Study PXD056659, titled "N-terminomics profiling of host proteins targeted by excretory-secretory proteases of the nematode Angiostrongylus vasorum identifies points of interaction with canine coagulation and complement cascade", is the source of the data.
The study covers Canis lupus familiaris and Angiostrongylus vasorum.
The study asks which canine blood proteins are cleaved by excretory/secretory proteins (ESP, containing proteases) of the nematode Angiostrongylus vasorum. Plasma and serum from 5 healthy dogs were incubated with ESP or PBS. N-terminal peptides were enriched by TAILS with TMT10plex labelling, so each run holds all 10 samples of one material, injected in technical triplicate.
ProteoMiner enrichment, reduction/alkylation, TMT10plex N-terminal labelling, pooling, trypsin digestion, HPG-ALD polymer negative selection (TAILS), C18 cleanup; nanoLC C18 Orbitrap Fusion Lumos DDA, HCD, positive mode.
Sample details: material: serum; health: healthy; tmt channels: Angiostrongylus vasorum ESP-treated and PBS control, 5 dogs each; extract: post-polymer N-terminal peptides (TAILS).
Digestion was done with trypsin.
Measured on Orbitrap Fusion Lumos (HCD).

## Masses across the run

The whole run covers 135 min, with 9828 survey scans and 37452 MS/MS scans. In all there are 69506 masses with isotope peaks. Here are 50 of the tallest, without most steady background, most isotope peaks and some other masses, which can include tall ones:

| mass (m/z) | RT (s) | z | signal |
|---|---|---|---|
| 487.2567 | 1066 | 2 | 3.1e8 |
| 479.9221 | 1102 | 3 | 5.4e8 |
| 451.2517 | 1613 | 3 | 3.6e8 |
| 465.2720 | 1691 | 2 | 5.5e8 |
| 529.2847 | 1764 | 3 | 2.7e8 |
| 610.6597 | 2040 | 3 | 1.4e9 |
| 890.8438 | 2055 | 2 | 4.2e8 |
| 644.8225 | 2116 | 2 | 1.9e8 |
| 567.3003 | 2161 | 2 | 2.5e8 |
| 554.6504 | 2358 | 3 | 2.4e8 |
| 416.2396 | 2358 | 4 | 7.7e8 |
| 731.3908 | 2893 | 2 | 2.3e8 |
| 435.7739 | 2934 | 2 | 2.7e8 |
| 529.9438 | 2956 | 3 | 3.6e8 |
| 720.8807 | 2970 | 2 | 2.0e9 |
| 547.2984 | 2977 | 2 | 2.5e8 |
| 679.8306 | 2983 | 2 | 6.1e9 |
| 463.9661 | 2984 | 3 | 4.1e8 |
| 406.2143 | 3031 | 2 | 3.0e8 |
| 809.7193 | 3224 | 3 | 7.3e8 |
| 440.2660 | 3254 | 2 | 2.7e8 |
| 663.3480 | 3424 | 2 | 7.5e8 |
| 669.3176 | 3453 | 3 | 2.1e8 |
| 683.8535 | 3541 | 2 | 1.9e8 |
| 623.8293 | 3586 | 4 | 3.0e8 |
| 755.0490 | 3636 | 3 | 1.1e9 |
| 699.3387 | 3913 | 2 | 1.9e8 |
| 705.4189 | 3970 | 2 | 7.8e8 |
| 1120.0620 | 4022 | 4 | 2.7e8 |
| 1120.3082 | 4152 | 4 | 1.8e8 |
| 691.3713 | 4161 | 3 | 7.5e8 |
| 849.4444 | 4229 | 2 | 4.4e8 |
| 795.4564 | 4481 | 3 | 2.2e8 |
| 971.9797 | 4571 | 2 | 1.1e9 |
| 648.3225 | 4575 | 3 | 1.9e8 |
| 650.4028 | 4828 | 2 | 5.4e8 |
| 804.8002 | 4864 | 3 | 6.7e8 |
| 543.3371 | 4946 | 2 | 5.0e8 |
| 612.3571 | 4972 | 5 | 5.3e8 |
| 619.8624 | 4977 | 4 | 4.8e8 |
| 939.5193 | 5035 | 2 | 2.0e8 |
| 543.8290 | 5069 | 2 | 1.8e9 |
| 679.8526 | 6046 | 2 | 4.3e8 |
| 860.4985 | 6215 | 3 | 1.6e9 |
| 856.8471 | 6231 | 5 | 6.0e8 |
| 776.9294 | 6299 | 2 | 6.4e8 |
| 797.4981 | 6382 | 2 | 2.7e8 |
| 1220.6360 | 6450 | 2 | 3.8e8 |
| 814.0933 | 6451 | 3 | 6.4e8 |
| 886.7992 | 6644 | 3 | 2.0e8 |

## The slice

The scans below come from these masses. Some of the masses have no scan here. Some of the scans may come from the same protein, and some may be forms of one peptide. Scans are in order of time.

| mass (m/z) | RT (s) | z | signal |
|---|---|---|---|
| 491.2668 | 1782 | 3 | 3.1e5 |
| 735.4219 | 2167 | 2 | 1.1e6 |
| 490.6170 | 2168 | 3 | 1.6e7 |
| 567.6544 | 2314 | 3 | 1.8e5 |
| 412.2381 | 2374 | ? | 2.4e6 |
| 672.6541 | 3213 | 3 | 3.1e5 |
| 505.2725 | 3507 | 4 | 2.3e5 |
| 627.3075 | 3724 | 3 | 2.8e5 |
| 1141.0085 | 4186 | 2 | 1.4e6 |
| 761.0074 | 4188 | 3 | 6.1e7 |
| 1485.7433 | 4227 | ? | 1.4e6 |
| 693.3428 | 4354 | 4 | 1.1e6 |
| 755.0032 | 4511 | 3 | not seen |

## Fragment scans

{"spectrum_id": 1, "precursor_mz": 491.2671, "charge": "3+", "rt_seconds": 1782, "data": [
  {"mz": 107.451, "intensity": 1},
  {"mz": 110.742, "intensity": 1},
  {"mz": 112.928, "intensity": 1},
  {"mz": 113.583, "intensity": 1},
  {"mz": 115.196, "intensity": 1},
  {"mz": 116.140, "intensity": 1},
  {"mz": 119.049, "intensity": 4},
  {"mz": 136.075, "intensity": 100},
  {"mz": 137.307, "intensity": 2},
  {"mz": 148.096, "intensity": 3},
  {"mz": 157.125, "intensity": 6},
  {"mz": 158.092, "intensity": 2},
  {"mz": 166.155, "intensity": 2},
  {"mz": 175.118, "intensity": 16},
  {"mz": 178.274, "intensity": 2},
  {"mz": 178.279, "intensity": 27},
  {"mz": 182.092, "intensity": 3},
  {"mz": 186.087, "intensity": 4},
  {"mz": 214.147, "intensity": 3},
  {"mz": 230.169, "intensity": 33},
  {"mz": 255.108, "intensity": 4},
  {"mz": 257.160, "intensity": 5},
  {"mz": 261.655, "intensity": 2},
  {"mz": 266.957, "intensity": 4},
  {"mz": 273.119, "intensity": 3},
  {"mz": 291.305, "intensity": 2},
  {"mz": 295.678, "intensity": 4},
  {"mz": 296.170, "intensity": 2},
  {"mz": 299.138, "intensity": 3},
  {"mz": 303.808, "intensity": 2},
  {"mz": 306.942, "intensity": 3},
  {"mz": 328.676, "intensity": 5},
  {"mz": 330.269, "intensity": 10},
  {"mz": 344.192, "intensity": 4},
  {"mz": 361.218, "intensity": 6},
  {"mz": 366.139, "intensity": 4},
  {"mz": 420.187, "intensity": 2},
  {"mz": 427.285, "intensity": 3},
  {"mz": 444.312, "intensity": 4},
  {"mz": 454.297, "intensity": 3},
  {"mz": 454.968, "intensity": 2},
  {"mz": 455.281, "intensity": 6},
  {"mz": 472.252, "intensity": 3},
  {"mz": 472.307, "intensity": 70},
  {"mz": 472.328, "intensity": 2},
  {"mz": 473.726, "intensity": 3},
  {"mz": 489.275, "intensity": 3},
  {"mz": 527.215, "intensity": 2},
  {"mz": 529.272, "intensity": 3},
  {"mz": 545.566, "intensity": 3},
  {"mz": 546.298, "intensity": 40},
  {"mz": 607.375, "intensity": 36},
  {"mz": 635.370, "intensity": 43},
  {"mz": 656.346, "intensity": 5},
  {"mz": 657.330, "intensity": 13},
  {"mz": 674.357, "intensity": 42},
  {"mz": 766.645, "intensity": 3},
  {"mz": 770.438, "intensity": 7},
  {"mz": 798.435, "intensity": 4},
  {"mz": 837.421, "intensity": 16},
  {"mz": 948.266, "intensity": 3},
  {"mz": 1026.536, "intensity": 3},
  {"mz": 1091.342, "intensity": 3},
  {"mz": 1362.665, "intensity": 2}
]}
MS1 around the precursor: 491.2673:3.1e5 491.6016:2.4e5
Putative peptide: K[TMT6plex]NYYQGQSVR (very likely); or [TMT6plex]-KNYYQGQSVR (long shot)
The fragments leave the site open.
Protein: Complement factor H (CFH, A0A8C0S2A6, Canis lupus)
Peak labels (first sequence): 136.075 -> imm. Y, 158.092 -> y1-NH3, 175.118 -> y1, 186.087 -> internal-QG, 230.169 -> whole tag, 255.108 -> internal-GQS-H2O, 257.160 -> y2-NH3, 273.119 -> internal-GQS, 328.676 -> y6-H2O++, 330.269 -> a1, 344.192 -> y3-NH3, 361.218 -> y3, 444.312 -> a2, 454.297 -> b2-H2O, 455.281 -> b2-NH3, 472.252 -> y4-NH3, 472.307 -> b2, 489.275 -> y4, 529.272 -> y5-NH3, 546.298 -> y5, 607.375 -> a3, 635.370 -> b3, 656.346 -> y6-H2O, 657.330 -> y6-NH3, 674.357 -> y6, 770.438 -> a4, 798.435 -> b4, 837.421 -> y7

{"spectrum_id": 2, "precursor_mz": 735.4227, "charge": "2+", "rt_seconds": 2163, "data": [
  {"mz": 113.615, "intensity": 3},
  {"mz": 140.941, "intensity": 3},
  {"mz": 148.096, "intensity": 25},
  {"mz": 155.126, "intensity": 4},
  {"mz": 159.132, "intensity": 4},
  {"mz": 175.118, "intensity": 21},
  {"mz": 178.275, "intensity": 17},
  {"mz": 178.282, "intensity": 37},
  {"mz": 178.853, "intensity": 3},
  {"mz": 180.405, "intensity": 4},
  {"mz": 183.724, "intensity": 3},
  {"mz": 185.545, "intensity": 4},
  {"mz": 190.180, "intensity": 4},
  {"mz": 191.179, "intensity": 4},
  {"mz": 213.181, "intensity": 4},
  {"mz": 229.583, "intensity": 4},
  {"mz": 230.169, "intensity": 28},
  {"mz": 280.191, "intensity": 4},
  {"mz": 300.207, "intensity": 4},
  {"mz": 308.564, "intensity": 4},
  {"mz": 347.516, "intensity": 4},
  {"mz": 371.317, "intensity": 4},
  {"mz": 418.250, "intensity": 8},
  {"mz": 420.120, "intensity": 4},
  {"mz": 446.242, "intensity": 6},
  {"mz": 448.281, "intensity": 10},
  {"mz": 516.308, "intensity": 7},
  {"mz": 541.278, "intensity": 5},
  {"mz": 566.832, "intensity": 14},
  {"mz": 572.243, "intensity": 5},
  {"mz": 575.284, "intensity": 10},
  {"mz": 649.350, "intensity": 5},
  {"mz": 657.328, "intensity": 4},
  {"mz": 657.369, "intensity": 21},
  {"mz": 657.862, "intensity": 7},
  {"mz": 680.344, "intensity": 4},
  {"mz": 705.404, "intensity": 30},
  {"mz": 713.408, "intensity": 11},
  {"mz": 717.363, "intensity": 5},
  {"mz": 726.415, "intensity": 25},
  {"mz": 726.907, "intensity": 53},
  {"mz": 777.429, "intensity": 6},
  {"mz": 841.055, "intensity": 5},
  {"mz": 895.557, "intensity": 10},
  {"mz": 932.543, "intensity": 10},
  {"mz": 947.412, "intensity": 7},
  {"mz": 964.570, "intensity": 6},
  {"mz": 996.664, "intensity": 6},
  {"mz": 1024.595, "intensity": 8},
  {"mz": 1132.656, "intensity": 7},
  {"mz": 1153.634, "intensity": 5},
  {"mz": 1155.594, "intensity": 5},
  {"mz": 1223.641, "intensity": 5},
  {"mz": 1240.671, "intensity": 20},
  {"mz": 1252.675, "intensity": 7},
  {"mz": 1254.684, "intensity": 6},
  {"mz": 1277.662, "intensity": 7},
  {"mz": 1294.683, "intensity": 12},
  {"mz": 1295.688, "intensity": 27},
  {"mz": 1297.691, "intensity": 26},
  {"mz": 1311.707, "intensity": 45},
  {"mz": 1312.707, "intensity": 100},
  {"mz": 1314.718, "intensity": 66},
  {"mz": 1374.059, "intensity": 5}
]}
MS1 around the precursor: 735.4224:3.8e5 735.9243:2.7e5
Putative peptide: [TMT6plex]-SEEK[TMT6plex]VTYR (near certain)
Protein: Complement factor H (CFH, A0A8C0S2A6, Canis lupus)
Peak labels: 175.118 -> y1, 230.169 -> whole tag, 418.250 -> a2, 446.242 -> b2, 448.281 -> y5++, 516.308 -> b5++, 566.832 -> b6++, 575.284 -> b3, 726.415 -> prec-H2O++, 726.907 -> prec-NH3++, 895.557 -> y5, 932.543 -> b4, 1024.595 -> y6, 1132.656 -> b6, 1153.634 -> y7

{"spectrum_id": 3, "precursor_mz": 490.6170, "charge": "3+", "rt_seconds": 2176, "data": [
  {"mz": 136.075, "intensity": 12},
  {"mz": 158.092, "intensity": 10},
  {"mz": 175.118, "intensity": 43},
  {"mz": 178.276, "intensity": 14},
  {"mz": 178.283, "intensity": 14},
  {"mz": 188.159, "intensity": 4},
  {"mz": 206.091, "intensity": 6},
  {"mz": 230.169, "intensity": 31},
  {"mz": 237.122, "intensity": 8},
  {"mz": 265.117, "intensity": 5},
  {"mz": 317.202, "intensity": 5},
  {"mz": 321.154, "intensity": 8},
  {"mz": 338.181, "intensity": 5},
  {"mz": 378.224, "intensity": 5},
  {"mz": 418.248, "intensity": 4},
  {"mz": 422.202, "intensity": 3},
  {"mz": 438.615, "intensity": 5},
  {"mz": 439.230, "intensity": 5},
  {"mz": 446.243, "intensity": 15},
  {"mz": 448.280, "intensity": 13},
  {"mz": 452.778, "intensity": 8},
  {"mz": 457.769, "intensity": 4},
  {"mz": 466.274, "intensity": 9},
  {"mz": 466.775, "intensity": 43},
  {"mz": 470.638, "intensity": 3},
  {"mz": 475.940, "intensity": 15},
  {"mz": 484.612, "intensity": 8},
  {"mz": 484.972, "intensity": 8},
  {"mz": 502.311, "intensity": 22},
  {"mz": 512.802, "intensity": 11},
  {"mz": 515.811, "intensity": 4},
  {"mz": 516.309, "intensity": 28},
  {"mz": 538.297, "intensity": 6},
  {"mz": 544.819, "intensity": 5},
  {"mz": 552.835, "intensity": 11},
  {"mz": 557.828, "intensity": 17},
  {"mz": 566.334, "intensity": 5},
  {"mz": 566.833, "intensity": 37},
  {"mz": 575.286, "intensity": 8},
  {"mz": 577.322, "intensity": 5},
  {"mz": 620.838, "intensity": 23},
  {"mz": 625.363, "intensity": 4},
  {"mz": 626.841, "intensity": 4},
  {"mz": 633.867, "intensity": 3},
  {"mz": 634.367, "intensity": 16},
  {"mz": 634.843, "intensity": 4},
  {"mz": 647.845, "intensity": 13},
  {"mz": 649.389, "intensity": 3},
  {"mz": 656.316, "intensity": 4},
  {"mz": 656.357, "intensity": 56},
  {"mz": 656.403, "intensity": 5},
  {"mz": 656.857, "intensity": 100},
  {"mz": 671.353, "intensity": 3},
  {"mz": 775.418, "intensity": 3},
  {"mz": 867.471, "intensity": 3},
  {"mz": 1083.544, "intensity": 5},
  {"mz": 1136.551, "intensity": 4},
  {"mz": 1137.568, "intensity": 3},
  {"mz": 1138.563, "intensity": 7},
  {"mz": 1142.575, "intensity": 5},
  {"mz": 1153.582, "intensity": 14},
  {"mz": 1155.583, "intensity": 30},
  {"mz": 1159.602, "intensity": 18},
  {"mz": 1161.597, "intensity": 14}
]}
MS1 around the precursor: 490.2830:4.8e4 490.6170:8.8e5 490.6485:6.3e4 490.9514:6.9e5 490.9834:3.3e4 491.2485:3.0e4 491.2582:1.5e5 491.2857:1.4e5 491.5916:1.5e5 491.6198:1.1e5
The same neutral mass as scan 2, in a different charge state and at about the same time. Shared peaks include scan 2's b2, b3, b5++, b6++, y1 and y5++.
Putative peptide: [TMT6plex]-SEEK[TMT6plex]VTYR (near certain)
Protein: Complement factor H (CFH, A0A8C0S2A6, Canis lupus)
Peak labels: 136.075 -> imm. Y, 158.092 -> y1-NH3, 175.118 -> y1, 230.169 -> whole tag, 317.202 -> b1, 321.154 -> y2-NH3, 338.181 -> y2, 418.248 -> a2, 422.202 -> y3-NH3, 439.230 -> y3, 446.243 -> b2, 448.280 -> y5++, 457.769 -> b4-H2O++, 466.775 -> b4++, 484.612 -> prec-H2O+++, 512.802 -> y6++, 516.309 -> b5++, 538.297 -> y4, 557.828 -> b6-H2O++, 566.833 -> b6++, 575.286 -> b3, 577.322 -> y7++

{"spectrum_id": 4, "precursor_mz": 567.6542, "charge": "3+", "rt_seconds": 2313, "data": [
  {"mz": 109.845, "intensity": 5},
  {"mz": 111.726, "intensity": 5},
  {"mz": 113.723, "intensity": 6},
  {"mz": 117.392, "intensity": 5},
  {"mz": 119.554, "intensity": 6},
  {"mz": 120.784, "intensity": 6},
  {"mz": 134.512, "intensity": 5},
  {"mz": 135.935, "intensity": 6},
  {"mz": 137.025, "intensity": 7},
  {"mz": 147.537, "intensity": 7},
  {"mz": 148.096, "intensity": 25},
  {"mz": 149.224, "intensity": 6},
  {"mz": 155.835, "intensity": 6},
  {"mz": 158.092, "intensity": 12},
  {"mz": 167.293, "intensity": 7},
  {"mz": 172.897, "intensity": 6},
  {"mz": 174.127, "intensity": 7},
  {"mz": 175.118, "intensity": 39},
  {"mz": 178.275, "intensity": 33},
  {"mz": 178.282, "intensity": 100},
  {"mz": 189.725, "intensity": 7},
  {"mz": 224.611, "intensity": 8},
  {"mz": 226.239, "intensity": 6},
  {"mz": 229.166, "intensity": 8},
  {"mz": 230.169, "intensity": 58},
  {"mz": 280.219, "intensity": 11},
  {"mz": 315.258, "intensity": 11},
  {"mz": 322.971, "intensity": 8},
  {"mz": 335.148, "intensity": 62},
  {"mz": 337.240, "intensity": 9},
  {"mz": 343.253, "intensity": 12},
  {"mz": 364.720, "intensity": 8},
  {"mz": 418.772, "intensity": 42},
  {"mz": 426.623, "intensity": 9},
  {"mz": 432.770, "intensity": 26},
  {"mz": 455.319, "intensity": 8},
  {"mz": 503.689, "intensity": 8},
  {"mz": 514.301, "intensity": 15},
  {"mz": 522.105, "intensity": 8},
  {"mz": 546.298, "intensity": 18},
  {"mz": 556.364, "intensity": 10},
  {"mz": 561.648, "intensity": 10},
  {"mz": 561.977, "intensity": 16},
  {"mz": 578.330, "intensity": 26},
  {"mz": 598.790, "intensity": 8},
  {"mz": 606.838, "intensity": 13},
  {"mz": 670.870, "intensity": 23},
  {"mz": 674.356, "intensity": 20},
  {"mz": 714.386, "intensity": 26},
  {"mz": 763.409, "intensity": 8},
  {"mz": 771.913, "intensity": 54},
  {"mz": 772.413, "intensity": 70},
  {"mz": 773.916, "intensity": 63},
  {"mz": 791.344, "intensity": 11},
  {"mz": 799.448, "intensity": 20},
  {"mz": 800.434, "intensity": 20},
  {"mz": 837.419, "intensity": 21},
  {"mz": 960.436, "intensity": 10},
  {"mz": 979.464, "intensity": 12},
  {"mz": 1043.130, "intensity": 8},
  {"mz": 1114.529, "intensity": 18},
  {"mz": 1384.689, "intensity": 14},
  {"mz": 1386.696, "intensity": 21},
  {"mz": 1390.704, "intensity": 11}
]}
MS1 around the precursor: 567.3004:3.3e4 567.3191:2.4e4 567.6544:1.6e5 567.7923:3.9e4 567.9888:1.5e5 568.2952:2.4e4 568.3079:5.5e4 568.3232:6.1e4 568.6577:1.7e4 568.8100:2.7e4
Against scan 1, this peptide measures about 229.16 Da heavier. Shared peaks include that scan's y1, y5, y6 and y7.
Putative peptide: [TMT6plex]-K[TMT6plex]NYYQGQSVR (near certain)
Protein: Complement factor H (CFH, A0A8C0S2A6, Canis lupus)
Peak labels: 158.092 -> y1-NH3, 175.118 -> y1, 230.169 -> whole tag, 432.770 -> b3++, 514.301 -> b4++, 546.298 -> y5, 561.648 -> prec-H2O+++, 561.977 -> prec-NH3+++, 578.330 -> b5++, 606.838 -> b6++, 670.870 -> b7++, 674.356 -> y6, 714.386 -> b8++, 837.419 -> y7, 1114.529 -> y9

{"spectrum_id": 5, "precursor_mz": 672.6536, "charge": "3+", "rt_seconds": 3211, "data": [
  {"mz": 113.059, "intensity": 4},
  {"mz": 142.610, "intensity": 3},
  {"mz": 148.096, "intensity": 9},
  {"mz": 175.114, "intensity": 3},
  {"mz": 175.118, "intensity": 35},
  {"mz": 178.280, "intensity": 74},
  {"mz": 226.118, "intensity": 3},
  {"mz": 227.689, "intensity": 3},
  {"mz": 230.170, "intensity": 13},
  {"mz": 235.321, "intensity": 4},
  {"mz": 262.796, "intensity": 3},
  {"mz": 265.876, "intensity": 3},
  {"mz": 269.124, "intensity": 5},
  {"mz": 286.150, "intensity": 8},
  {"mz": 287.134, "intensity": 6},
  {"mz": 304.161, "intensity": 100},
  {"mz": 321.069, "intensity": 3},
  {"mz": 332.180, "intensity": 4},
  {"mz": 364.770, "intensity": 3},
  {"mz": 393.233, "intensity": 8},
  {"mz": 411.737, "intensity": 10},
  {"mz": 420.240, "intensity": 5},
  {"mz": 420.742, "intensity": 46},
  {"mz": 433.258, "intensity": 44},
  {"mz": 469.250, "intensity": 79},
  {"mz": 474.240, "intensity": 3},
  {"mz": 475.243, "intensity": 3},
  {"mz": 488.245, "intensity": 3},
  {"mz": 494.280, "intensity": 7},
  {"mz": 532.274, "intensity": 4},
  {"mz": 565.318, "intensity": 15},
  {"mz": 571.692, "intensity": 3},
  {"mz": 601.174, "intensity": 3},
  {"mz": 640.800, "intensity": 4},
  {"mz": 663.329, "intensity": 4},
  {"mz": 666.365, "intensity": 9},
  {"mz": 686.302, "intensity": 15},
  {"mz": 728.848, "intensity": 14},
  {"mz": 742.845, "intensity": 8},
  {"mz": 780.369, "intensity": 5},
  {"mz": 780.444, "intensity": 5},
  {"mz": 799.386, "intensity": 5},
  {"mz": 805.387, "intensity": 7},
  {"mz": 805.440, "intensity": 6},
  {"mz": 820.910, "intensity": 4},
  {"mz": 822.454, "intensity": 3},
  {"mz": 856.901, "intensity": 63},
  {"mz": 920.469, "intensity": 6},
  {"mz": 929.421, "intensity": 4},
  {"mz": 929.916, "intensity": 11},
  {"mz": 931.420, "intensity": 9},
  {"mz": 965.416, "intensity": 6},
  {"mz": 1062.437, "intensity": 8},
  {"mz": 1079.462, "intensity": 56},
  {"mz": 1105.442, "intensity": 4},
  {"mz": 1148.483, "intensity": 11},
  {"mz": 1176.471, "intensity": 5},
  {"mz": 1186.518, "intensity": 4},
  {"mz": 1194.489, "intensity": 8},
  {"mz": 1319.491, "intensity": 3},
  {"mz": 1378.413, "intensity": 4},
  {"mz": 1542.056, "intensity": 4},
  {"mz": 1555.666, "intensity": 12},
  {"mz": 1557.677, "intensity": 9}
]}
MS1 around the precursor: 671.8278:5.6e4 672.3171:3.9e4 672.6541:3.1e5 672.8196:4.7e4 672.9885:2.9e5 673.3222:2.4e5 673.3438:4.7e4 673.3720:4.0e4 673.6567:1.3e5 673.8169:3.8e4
Putative peptide: [TMT6plex]-YTATRDNC[Carbamidomethyl]C[Carbamidomethyl]ILDER (near certain)
Protein: Fibrinogen gamma chain (FGG, A0A8P0TNR1, Canis lupus)
Peak labels: 175.118 -> y1, 230.170 -> whole tag, 286.150 -> y2-H2O, 287.134 -> y2-NH3, 304.161 -> y2, 321.069 -> internal-C[Carbamidomethyl]C[Carbamidomethyl], 393.233 -> b1, 411.737 -> b5++, 469.250 -> b6++, 494.280 -> b2, 532.274 -> y4, 565.318 -> b3, 666.365 -> b4, 686.302 -> b9++, 742.845 -> b10++, 799.386 -> b11++, 805.387 -> y6, 805.440 -> b5-NH3, 856.901 -> b12++, 920.469 -> b6-NH3, 965.416 -> y7, 1062.437 -> y8-NH3, 1079.462 -> y8, 1176.471 -> y9-H2O, 1194.489 -> y9

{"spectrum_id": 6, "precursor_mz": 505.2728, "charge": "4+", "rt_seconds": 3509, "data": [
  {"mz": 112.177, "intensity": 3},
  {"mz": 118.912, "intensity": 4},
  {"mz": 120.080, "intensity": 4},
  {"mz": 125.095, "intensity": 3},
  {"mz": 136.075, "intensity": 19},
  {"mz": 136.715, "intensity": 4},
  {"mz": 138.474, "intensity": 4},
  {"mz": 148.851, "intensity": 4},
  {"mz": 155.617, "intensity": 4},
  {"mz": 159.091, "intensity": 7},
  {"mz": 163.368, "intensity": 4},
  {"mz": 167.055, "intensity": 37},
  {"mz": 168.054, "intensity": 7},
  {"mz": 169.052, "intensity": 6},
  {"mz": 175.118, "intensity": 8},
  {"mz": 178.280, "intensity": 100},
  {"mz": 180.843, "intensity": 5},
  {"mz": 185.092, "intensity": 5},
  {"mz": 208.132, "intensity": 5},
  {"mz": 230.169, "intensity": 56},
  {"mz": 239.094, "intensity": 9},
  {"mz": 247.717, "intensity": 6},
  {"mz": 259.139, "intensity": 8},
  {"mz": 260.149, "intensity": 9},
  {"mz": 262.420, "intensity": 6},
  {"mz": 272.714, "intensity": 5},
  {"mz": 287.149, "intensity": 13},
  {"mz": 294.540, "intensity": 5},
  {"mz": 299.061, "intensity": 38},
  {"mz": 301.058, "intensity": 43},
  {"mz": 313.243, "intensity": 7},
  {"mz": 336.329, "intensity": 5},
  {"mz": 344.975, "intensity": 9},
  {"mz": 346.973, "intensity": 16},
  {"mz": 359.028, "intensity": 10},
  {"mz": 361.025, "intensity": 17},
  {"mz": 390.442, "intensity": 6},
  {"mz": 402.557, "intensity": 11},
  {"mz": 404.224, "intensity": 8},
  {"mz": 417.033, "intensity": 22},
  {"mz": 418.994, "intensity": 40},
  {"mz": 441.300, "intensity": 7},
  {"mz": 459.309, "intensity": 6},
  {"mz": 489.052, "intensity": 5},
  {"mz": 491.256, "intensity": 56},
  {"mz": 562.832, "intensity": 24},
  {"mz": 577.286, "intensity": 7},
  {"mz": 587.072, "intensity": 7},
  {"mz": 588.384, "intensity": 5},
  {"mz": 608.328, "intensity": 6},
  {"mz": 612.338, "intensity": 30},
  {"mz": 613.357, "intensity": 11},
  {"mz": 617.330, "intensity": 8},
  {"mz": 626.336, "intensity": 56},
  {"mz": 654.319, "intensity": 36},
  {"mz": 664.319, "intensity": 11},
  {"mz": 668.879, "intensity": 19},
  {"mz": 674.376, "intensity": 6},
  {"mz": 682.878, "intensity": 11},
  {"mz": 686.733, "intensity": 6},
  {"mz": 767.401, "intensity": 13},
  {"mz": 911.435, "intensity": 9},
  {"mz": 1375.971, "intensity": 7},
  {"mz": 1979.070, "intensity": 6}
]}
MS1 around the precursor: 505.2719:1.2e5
Putative peptide: FRWSSETK[TMT6plex]LYSQTR (near certain)
Protein: Complement factor H (CFH, A0A8C0S2A6, Canis lupus)
Peak labels: 120.080 -> imm. F, 136.075 -> imm. Y, 159.091 -> imm. W, 175.118 -> y1, 230.169 -> whole tag, 259.139 -> y2-NH3, 287.149 -> b2-NH3, 404.224 -> y3, 491.256 -> y4, 562.832 -> y7++, 577.286 -> b4, 613.357 -> y8++, 617.330 -> b8-H2O++, 626.336 -> b8++, 654.319 -> y5, 664.319 -> b5, 668.879 -> y9-H2O++, 682.878 -> b9++, 767.401 -> y6

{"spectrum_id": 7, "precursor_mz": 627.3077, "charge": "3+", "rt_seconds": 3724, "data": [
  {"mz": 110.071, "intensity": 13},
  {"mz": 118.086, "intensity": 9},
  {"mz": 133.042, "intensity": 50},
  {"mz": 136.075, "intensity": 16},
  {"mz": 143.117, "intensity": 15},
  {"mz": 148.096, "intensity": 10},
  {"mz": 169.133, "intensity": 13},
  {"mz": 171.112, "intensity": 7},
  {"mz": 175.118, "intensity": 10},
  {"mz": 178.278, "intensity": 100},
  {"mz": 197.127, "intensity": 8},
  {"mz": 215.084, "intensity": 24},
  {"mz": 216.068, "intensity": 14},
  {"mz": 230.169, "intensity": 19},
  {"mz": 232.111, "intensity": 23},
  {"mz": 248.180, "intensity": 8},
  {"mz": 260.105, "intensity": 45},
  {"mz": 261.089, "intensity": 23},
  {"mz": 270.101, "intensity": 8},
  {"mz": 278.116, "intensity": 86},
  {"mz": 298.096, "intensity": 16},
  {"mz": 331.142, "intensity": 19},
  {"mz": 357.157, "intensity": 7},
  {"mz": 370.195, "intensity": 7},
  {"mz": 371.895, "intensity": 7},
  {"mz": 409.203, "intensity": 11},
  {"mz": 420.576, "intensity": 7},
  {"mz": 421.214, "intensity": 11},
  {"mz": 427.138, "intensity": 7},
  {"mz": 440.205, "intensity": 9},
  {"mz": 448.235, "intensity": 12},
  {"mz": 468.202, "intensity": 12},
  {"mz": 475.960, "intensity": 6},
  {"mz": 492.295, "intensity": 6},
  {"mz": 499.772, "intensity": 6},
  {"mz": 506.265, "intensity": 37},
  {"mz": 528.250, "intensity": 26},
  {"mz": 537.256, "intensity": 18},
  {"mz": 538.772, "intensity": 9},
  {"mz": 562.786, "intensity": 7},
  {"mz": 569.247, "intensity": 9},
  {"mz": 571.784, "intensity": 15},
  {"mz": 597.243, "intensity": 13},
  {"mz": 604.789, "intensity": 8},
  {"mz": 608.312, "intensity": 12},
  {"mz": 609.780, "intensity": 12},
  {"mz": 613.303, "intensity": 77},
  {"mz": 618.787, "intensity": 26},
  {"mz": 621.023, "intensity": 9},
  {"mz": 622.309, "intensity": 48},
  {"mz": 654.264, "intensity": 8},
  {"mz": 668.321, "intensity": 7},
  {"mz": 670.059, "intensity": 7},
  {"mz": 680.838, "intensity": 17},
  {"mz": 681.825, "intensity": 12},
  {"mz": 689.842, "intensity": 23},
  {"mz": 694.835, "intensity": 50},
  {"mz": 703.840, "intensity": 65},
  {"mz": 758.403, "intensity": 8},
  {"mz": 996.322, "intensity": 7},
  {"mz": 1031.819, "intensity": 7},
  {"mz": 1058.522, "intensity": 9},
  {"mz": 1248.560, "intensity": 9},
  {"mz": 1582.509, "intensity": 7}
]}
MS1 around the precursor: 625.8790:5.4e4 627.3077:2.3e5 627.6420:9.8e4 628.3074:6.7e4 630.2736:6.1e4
Putative peptide: AVC[Carbamidomethyl]HEGK[TMT6plex]MTYPVC[Carbamidomethyl]V (near certain)
Protein: Complement factor H (CFH, A0A8C0S2A6, Canis lupus)
Peak labels: 110.071 -> imm. H, 118.086 -> y1, 133.042 -> imm. C(cam), 136.075 -> imm. Y, 143.117 -> a2, 169.133 -> internal-PV-CO, 171.112 -> b2, 197.127 -> internal-PV, 230.169 -> whole tag, 260.105 -> y2-H2O, 270.101 -> internal-C[Carbamidomethyl]H-CO, 278.116 -> y2, 298.096 -> internal-C[Carbamidomethyl]H, 331.142 -> b3, 357.157 -> internal-PVC[Carbamidomethyl], 427.138 -> internal-C[Carbamidomethyl]HE, 440.205 -> a4, 468.202 -> b4, 506.265 -> b7++, 569.247 -> a5, 571.784 -> b8++, 597.243 -> b5, 613.303 -> b9-H2O++, 622.309 -> b9++, 654.264 -> b6, 694.835 -> b10-H2O++, 703.840 -> b10++

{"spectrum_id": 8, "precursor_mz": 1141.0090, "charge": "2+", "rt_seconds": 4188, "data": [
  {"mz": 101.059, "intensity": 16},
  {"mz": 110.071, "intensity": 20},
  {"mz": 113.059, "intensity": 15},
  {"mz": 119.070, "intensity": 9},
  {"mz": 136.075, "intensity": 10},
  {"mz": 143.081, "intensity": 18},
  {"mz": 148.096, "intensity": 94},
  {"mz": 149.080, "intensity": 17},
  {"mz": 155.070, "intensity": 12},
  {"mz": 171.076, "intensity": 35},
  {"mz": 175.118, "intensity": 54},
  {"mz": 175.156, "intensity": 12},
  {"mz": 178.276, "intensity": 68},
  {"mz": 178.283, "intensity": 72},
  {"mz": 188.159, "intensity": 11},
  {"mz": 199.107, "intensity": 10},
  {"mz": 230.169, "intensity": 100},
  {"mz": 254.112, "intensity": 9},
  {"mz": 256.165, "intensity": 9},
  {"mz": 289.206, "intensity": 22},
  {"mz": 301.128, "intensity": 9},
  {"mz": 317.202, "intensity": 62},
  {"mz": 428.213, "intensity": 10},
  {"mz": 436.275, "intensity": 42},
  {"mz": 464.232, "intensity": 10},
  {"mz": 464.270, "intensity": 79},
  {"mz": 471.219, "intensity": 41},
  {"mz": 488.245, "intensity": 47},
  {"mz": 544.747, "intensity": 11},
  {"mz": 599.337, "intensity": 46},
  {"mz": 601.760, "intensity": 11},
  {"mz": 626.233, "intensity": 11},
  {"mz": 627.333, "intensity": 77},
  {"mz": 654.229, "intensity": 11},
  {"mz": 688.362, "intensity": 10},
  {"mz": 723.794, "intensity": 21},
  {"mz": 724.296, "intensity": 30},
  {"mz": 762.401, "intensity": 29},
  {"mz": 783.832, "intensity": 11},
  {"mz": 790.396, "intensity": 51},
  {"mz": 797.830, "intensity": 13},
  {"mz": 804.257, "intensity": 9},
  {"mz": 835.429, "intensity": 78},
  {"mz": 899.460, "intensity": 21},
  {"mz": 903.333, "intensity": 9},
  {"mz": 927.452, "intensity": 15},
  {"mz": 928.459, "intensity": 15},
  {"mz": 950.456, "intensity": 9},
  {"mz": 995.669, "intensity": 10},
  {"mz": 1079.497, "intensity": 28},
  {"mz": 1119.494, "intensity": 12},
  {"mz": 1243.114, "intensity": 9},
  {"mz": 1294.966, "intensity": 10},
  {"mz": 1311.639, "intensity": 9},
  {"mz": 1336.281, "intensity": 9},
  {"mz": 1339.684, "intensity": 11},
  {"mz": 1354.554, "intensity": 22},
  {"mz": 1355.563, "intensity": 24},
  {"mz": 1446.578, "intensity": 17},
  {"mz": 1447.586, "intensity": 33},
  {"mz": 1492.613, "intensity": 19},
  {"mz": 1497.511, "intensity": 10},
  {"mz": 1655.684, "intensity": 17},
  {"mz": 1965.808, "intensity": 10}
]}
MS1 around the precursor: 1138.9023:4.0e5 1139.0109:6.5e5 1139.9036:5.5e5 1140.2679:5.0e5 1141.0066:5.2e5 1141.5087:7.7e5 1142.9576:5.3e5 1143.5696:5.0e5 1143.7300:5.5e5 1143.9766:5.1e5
Putative peptide: [TMT6plex]-SFYYHC[Carbamidomethyl]DEDFVTPSER (near certain)
Protein: Complement factor H (CFH, A0A8C0S2A6, Canis lupus)
Peak labels: 110.071 -> imm. H, 136.075 -> imm. Y, 175.118 -> y1, 199.107 -> internal-TP, 230.169 -> whole tag, 289.206 -> a1, 301.128 -> internal-YH, 317.202 -> b1, 436.275 -> a2, 464.270 -> b2, 471.219 -> y4-NH3, 488.245 -> y4, 599.337 -> a3, 627.333 -> b3, 688.362 -> y6, 723.794 -> b9++, 724.296 -> b9++ 13C, 762.401 -> a4, 790.396 -> b4, 835.429 -> y7, 899.460 -> a5, 927.452 -> b5, 928.459 -> b5 13C, 950.456 -> y8, 1079.497 -> y9, 1354.554 -> y11, 1355.563 -> y11 13C, 1446.578 -> b9

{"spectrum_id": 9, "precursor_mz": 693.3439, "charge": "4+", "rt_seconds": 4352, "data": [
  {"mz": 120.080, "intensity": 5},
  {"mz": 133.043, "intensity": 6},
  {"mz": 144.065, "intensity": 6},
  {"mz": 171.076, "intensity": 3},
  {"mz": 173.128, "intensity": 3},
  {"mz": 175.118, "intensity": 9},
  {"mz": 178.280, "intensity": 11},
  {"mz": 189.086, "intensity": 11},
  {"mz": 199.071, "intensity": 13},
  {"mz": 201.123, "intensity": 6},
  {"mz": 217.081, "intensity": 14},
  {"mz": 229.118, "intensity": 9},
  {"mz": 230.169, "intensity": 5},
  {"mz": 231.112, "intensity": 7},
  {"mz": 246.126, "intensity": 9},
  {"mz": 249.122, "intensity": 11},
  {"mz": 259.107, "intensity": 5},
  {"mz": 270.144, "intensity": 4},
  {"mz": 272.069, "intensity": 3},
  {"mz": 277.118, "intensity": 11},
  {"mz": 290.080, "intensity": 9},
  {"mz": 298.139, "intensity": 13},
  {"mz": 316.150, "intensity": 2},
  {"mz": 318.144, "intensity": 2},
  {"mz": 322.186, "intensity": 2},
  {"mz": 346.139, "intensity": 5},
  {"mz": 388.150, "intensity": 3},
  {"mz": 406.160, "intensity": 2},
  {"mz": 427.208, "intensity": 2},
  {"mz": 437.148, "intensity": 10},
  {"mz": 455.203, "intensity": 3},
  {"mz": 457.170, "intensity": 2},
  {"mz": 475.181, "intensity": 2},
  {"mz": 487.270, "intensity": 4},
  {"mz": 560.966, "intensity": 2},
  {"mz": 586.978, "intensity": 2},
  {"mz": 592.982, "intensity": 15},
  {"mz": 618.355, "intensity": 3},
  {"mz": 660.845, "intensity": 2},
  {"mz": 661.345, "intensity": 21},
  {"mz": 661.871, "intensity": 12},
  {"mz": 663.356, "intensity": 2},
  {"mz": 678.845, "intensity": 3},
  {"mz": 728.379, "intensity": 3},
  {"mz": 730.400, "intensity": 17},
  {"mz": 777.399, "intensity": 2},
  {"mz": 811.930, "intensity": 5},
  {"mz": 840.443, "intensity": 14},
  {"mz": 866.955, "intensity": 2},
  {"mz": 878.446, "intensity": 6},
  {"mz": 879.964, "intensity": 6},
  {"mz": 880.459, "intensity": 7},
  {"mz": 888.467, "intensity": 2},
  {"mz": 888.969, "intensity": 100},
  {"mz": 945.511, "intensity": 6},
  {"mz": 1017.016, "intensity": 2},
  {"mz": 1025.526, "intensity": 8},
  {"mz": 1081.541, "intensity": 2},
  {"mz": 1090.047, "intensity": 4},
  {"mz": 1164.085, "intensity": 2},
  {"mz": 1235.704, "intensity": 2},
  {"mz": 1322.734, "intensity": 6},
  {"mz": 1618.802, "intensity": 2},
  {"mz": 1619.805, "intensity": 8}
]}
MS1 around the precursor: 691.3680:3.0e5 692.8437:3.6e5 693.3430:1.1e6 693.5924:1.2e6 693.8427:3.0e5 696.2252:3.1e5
Putative peptide: DTVEFEC[Carbamidomethyl]IPGYHSK[TMT6plex]TNNQVFR (near certain)
Protein: Complement factor H (CFH, A0A8C0S2A6, Canis lupus)
Peak labels: 120.080 -> imm. F, 133.043 -> imm. C(cam), 173.128 -> internal-TV-CO, 175.118 -> y1, 189.086 -> a2, 199.071 -> b2-H2O, 201.123 -> internal-TV, 217.081 -> b2, 229.118 -> internal-VE, 230.169 -> whole tag, 249.122 -> internal-EF-CO, 259.107 -> internal-EF-H2O, 272.069 -> internal-EC[Carbamidomethyl]-H2O, 277.118 -> internal-EF, 290.080 -> internal-EC[Carbamidomethyl], 298.139 -> b3-H2O, 316.150 -> b3, 318.144 -> internal-PGY, 322.186 -> y2, 388.150 -> internal-EFE-H2O, 406.160 -> internal-EFE, 437.148 -> internal-FEC[Carbamidomethyl], 455.203 -> internal-PGYH, 487.270 -> y10+++, 592.982 -> y13+++, 618.355 -> y8++, 661.871 -> y9++, 663.356 -> y5, 730.400 -> y10++, 777.399 -> y6, 811.930 -> y11++, 840.443 -> y12++, 878.446 -> y7, 879.964 -> y13-H2O++, 880.459 -> y13-NH3++, 888.969 -> y13++, 945.511 -> y14++, 1017.016 -> y15-NH3++, 1025.526 -> y15++, 1081.541 -> y16-NH3++, 1090.047 -> y16++, 1235.704 -> y8, 1322.734 -> y9

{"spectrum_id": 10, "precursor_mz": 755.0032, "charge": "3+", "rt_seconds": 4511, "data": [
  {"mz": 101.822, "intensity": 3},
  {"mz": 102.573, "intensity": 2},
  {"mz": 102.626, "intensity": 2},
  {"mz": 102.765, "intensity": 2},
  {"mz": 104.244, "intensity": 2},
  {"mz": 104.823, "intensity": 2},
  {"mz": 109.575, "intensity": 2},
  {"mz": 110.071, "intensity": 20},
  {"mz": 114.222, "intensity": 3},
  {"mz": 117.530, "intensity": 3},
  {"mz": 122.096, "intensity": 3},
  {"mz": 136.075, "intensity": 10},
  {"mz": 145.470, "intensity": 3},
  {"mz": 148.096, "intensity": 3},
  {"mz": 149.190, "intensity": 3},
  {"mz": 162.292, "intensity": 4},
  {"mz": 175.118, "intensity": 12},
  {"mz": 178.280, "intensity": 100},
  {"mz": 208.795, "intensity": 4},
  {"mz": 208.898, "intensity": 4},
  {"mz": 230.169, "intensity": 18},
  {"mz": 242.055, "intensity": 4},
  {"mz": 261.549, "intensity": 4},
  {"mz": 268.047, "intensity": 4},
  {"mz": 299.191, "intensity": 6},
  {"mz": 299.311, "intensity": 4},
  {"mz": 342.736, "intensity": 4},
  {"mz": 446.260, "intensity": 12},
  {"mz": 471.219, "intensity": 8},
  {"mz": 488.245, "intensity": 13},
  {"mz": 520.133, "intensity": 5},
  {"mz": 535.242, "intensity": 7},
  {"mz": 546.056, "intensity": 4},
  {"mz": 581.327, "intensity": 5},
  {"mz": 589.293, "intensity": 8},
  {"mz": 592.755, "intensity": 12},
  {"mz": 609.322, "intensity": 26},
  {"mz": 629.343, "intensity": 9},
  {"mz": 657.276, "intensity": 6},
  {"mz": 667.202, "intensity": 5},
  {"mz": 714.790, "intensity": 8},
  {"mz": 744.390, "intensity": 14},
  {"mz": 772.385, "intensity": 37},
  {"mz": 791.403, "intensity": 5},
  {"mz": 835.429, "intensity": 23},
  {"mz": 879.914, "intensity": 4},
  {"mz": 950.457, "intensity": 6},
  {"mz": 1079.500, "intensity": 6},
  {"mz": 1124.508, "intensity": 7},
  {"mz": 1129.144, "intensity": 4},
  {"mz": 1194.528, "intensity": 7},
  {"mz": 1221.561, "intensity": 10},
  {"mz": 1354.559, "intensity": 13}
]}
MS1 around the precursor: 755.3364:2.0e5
Relative to scan 8, this peptide measures about 18.02 Da lighter. Shared peaks include that scan's y1, y4, y7, y8, y9 and y11. Shifted by that mass, divided by the ion's charge: that scan's b1 to 299.191, b2 to 446.260, b3 to 609.322, b4 to 772.385, b9++ to 714.790.
Putative peptide: [TMT6plex]-S[Dehydrated]FYYHC[Carbamidomethyl]DEDFVTPSER (very likely)
Protein: Complement factor H (CFH, A0A8C0S2A6, Canis lupus)
Peak labels: 110.071 -> imm. H, 136.075 -> imm. Y, 175.118 -> y1, 230.169 -> whole tag, 299.191 -> b1, 446.260 -> b2, 471.219 -> y4-NH3, 488.245 -> y4, 520.133 -> internal-C[Carbamidomethyl]DED, 535.242 -> b6++, 581.327 -> a3, 589.293 -> y5, 592.755 -> b7++, 609.322 -> b3, 657.276 -> b8++, 714.790 -> b9++, 744.390 -> a4, 772.385 -> b4, 835.429 -> y7, 950.457 -> y8, 1079.500 -> y9, 1194.528 -> y10, 1354.559 -> y11

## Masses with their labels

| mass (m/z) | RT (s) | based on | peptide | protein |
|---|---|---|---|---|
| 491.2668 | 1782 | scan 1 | K[TMT6plex]NYYQGQSVR (site uncertain) | CFH |
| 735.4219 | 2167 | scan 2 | [TMT6plex]-SEEK[TMT6plex]VTYR | CFH |
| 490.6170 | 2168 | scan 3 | [TMT6plex]-SEEK[TMT6plex]VTYR | CFH |
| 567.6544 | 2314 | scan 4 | [TMT6plex]-K[TMT6plex]NYYQGQSVR | CFH |
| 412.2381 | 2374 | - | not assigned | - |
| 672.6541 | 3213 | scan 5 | [TMT6plex]-YTATRDNC[Carbamidomethyl]C[Carbamidomethyl]ILDER | FGG |
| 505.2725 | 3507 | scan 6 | FRWSSETK[TMT6plex]LYSQTR | CFH |
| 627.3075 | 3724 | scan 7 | AVC[Carbamidomethyl]HEGK[TMT6plex]MTYPVC[Carbamidomethyl]V | CFH |
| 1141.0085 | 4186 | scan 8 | [TMT6plex]-SFYYHC[Carbamidomethyl]DEDFVTPSER | CFH |
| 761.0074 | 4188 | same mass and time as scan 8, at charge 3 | [TMT6plex]-SFYYHC[Carbamidomethyl]DEDFVTPSER | CFH |
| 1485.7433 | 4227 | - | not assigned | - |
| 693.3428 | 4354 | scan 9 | DTVEFEC[Carbamidomethyl]IPGYHSK[TMT6plex]TNNQVFR | CFH |
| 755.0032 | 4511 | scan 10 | [TMT6plex]-S[Dehydrated]FYYHC[Carbamidomethyl]DEDFVTPSER | CFH |

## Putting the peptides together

- Scans 1, 2, 3, 4, 6, 7, 8, 9 and 10: 6 peptides of Complement factor H (CFH, A0A8C0S2A6, Canis lupus). These scans cover residues 350-365, 401-410, 1015-1022 and 1185-1233 of its 1233 residues.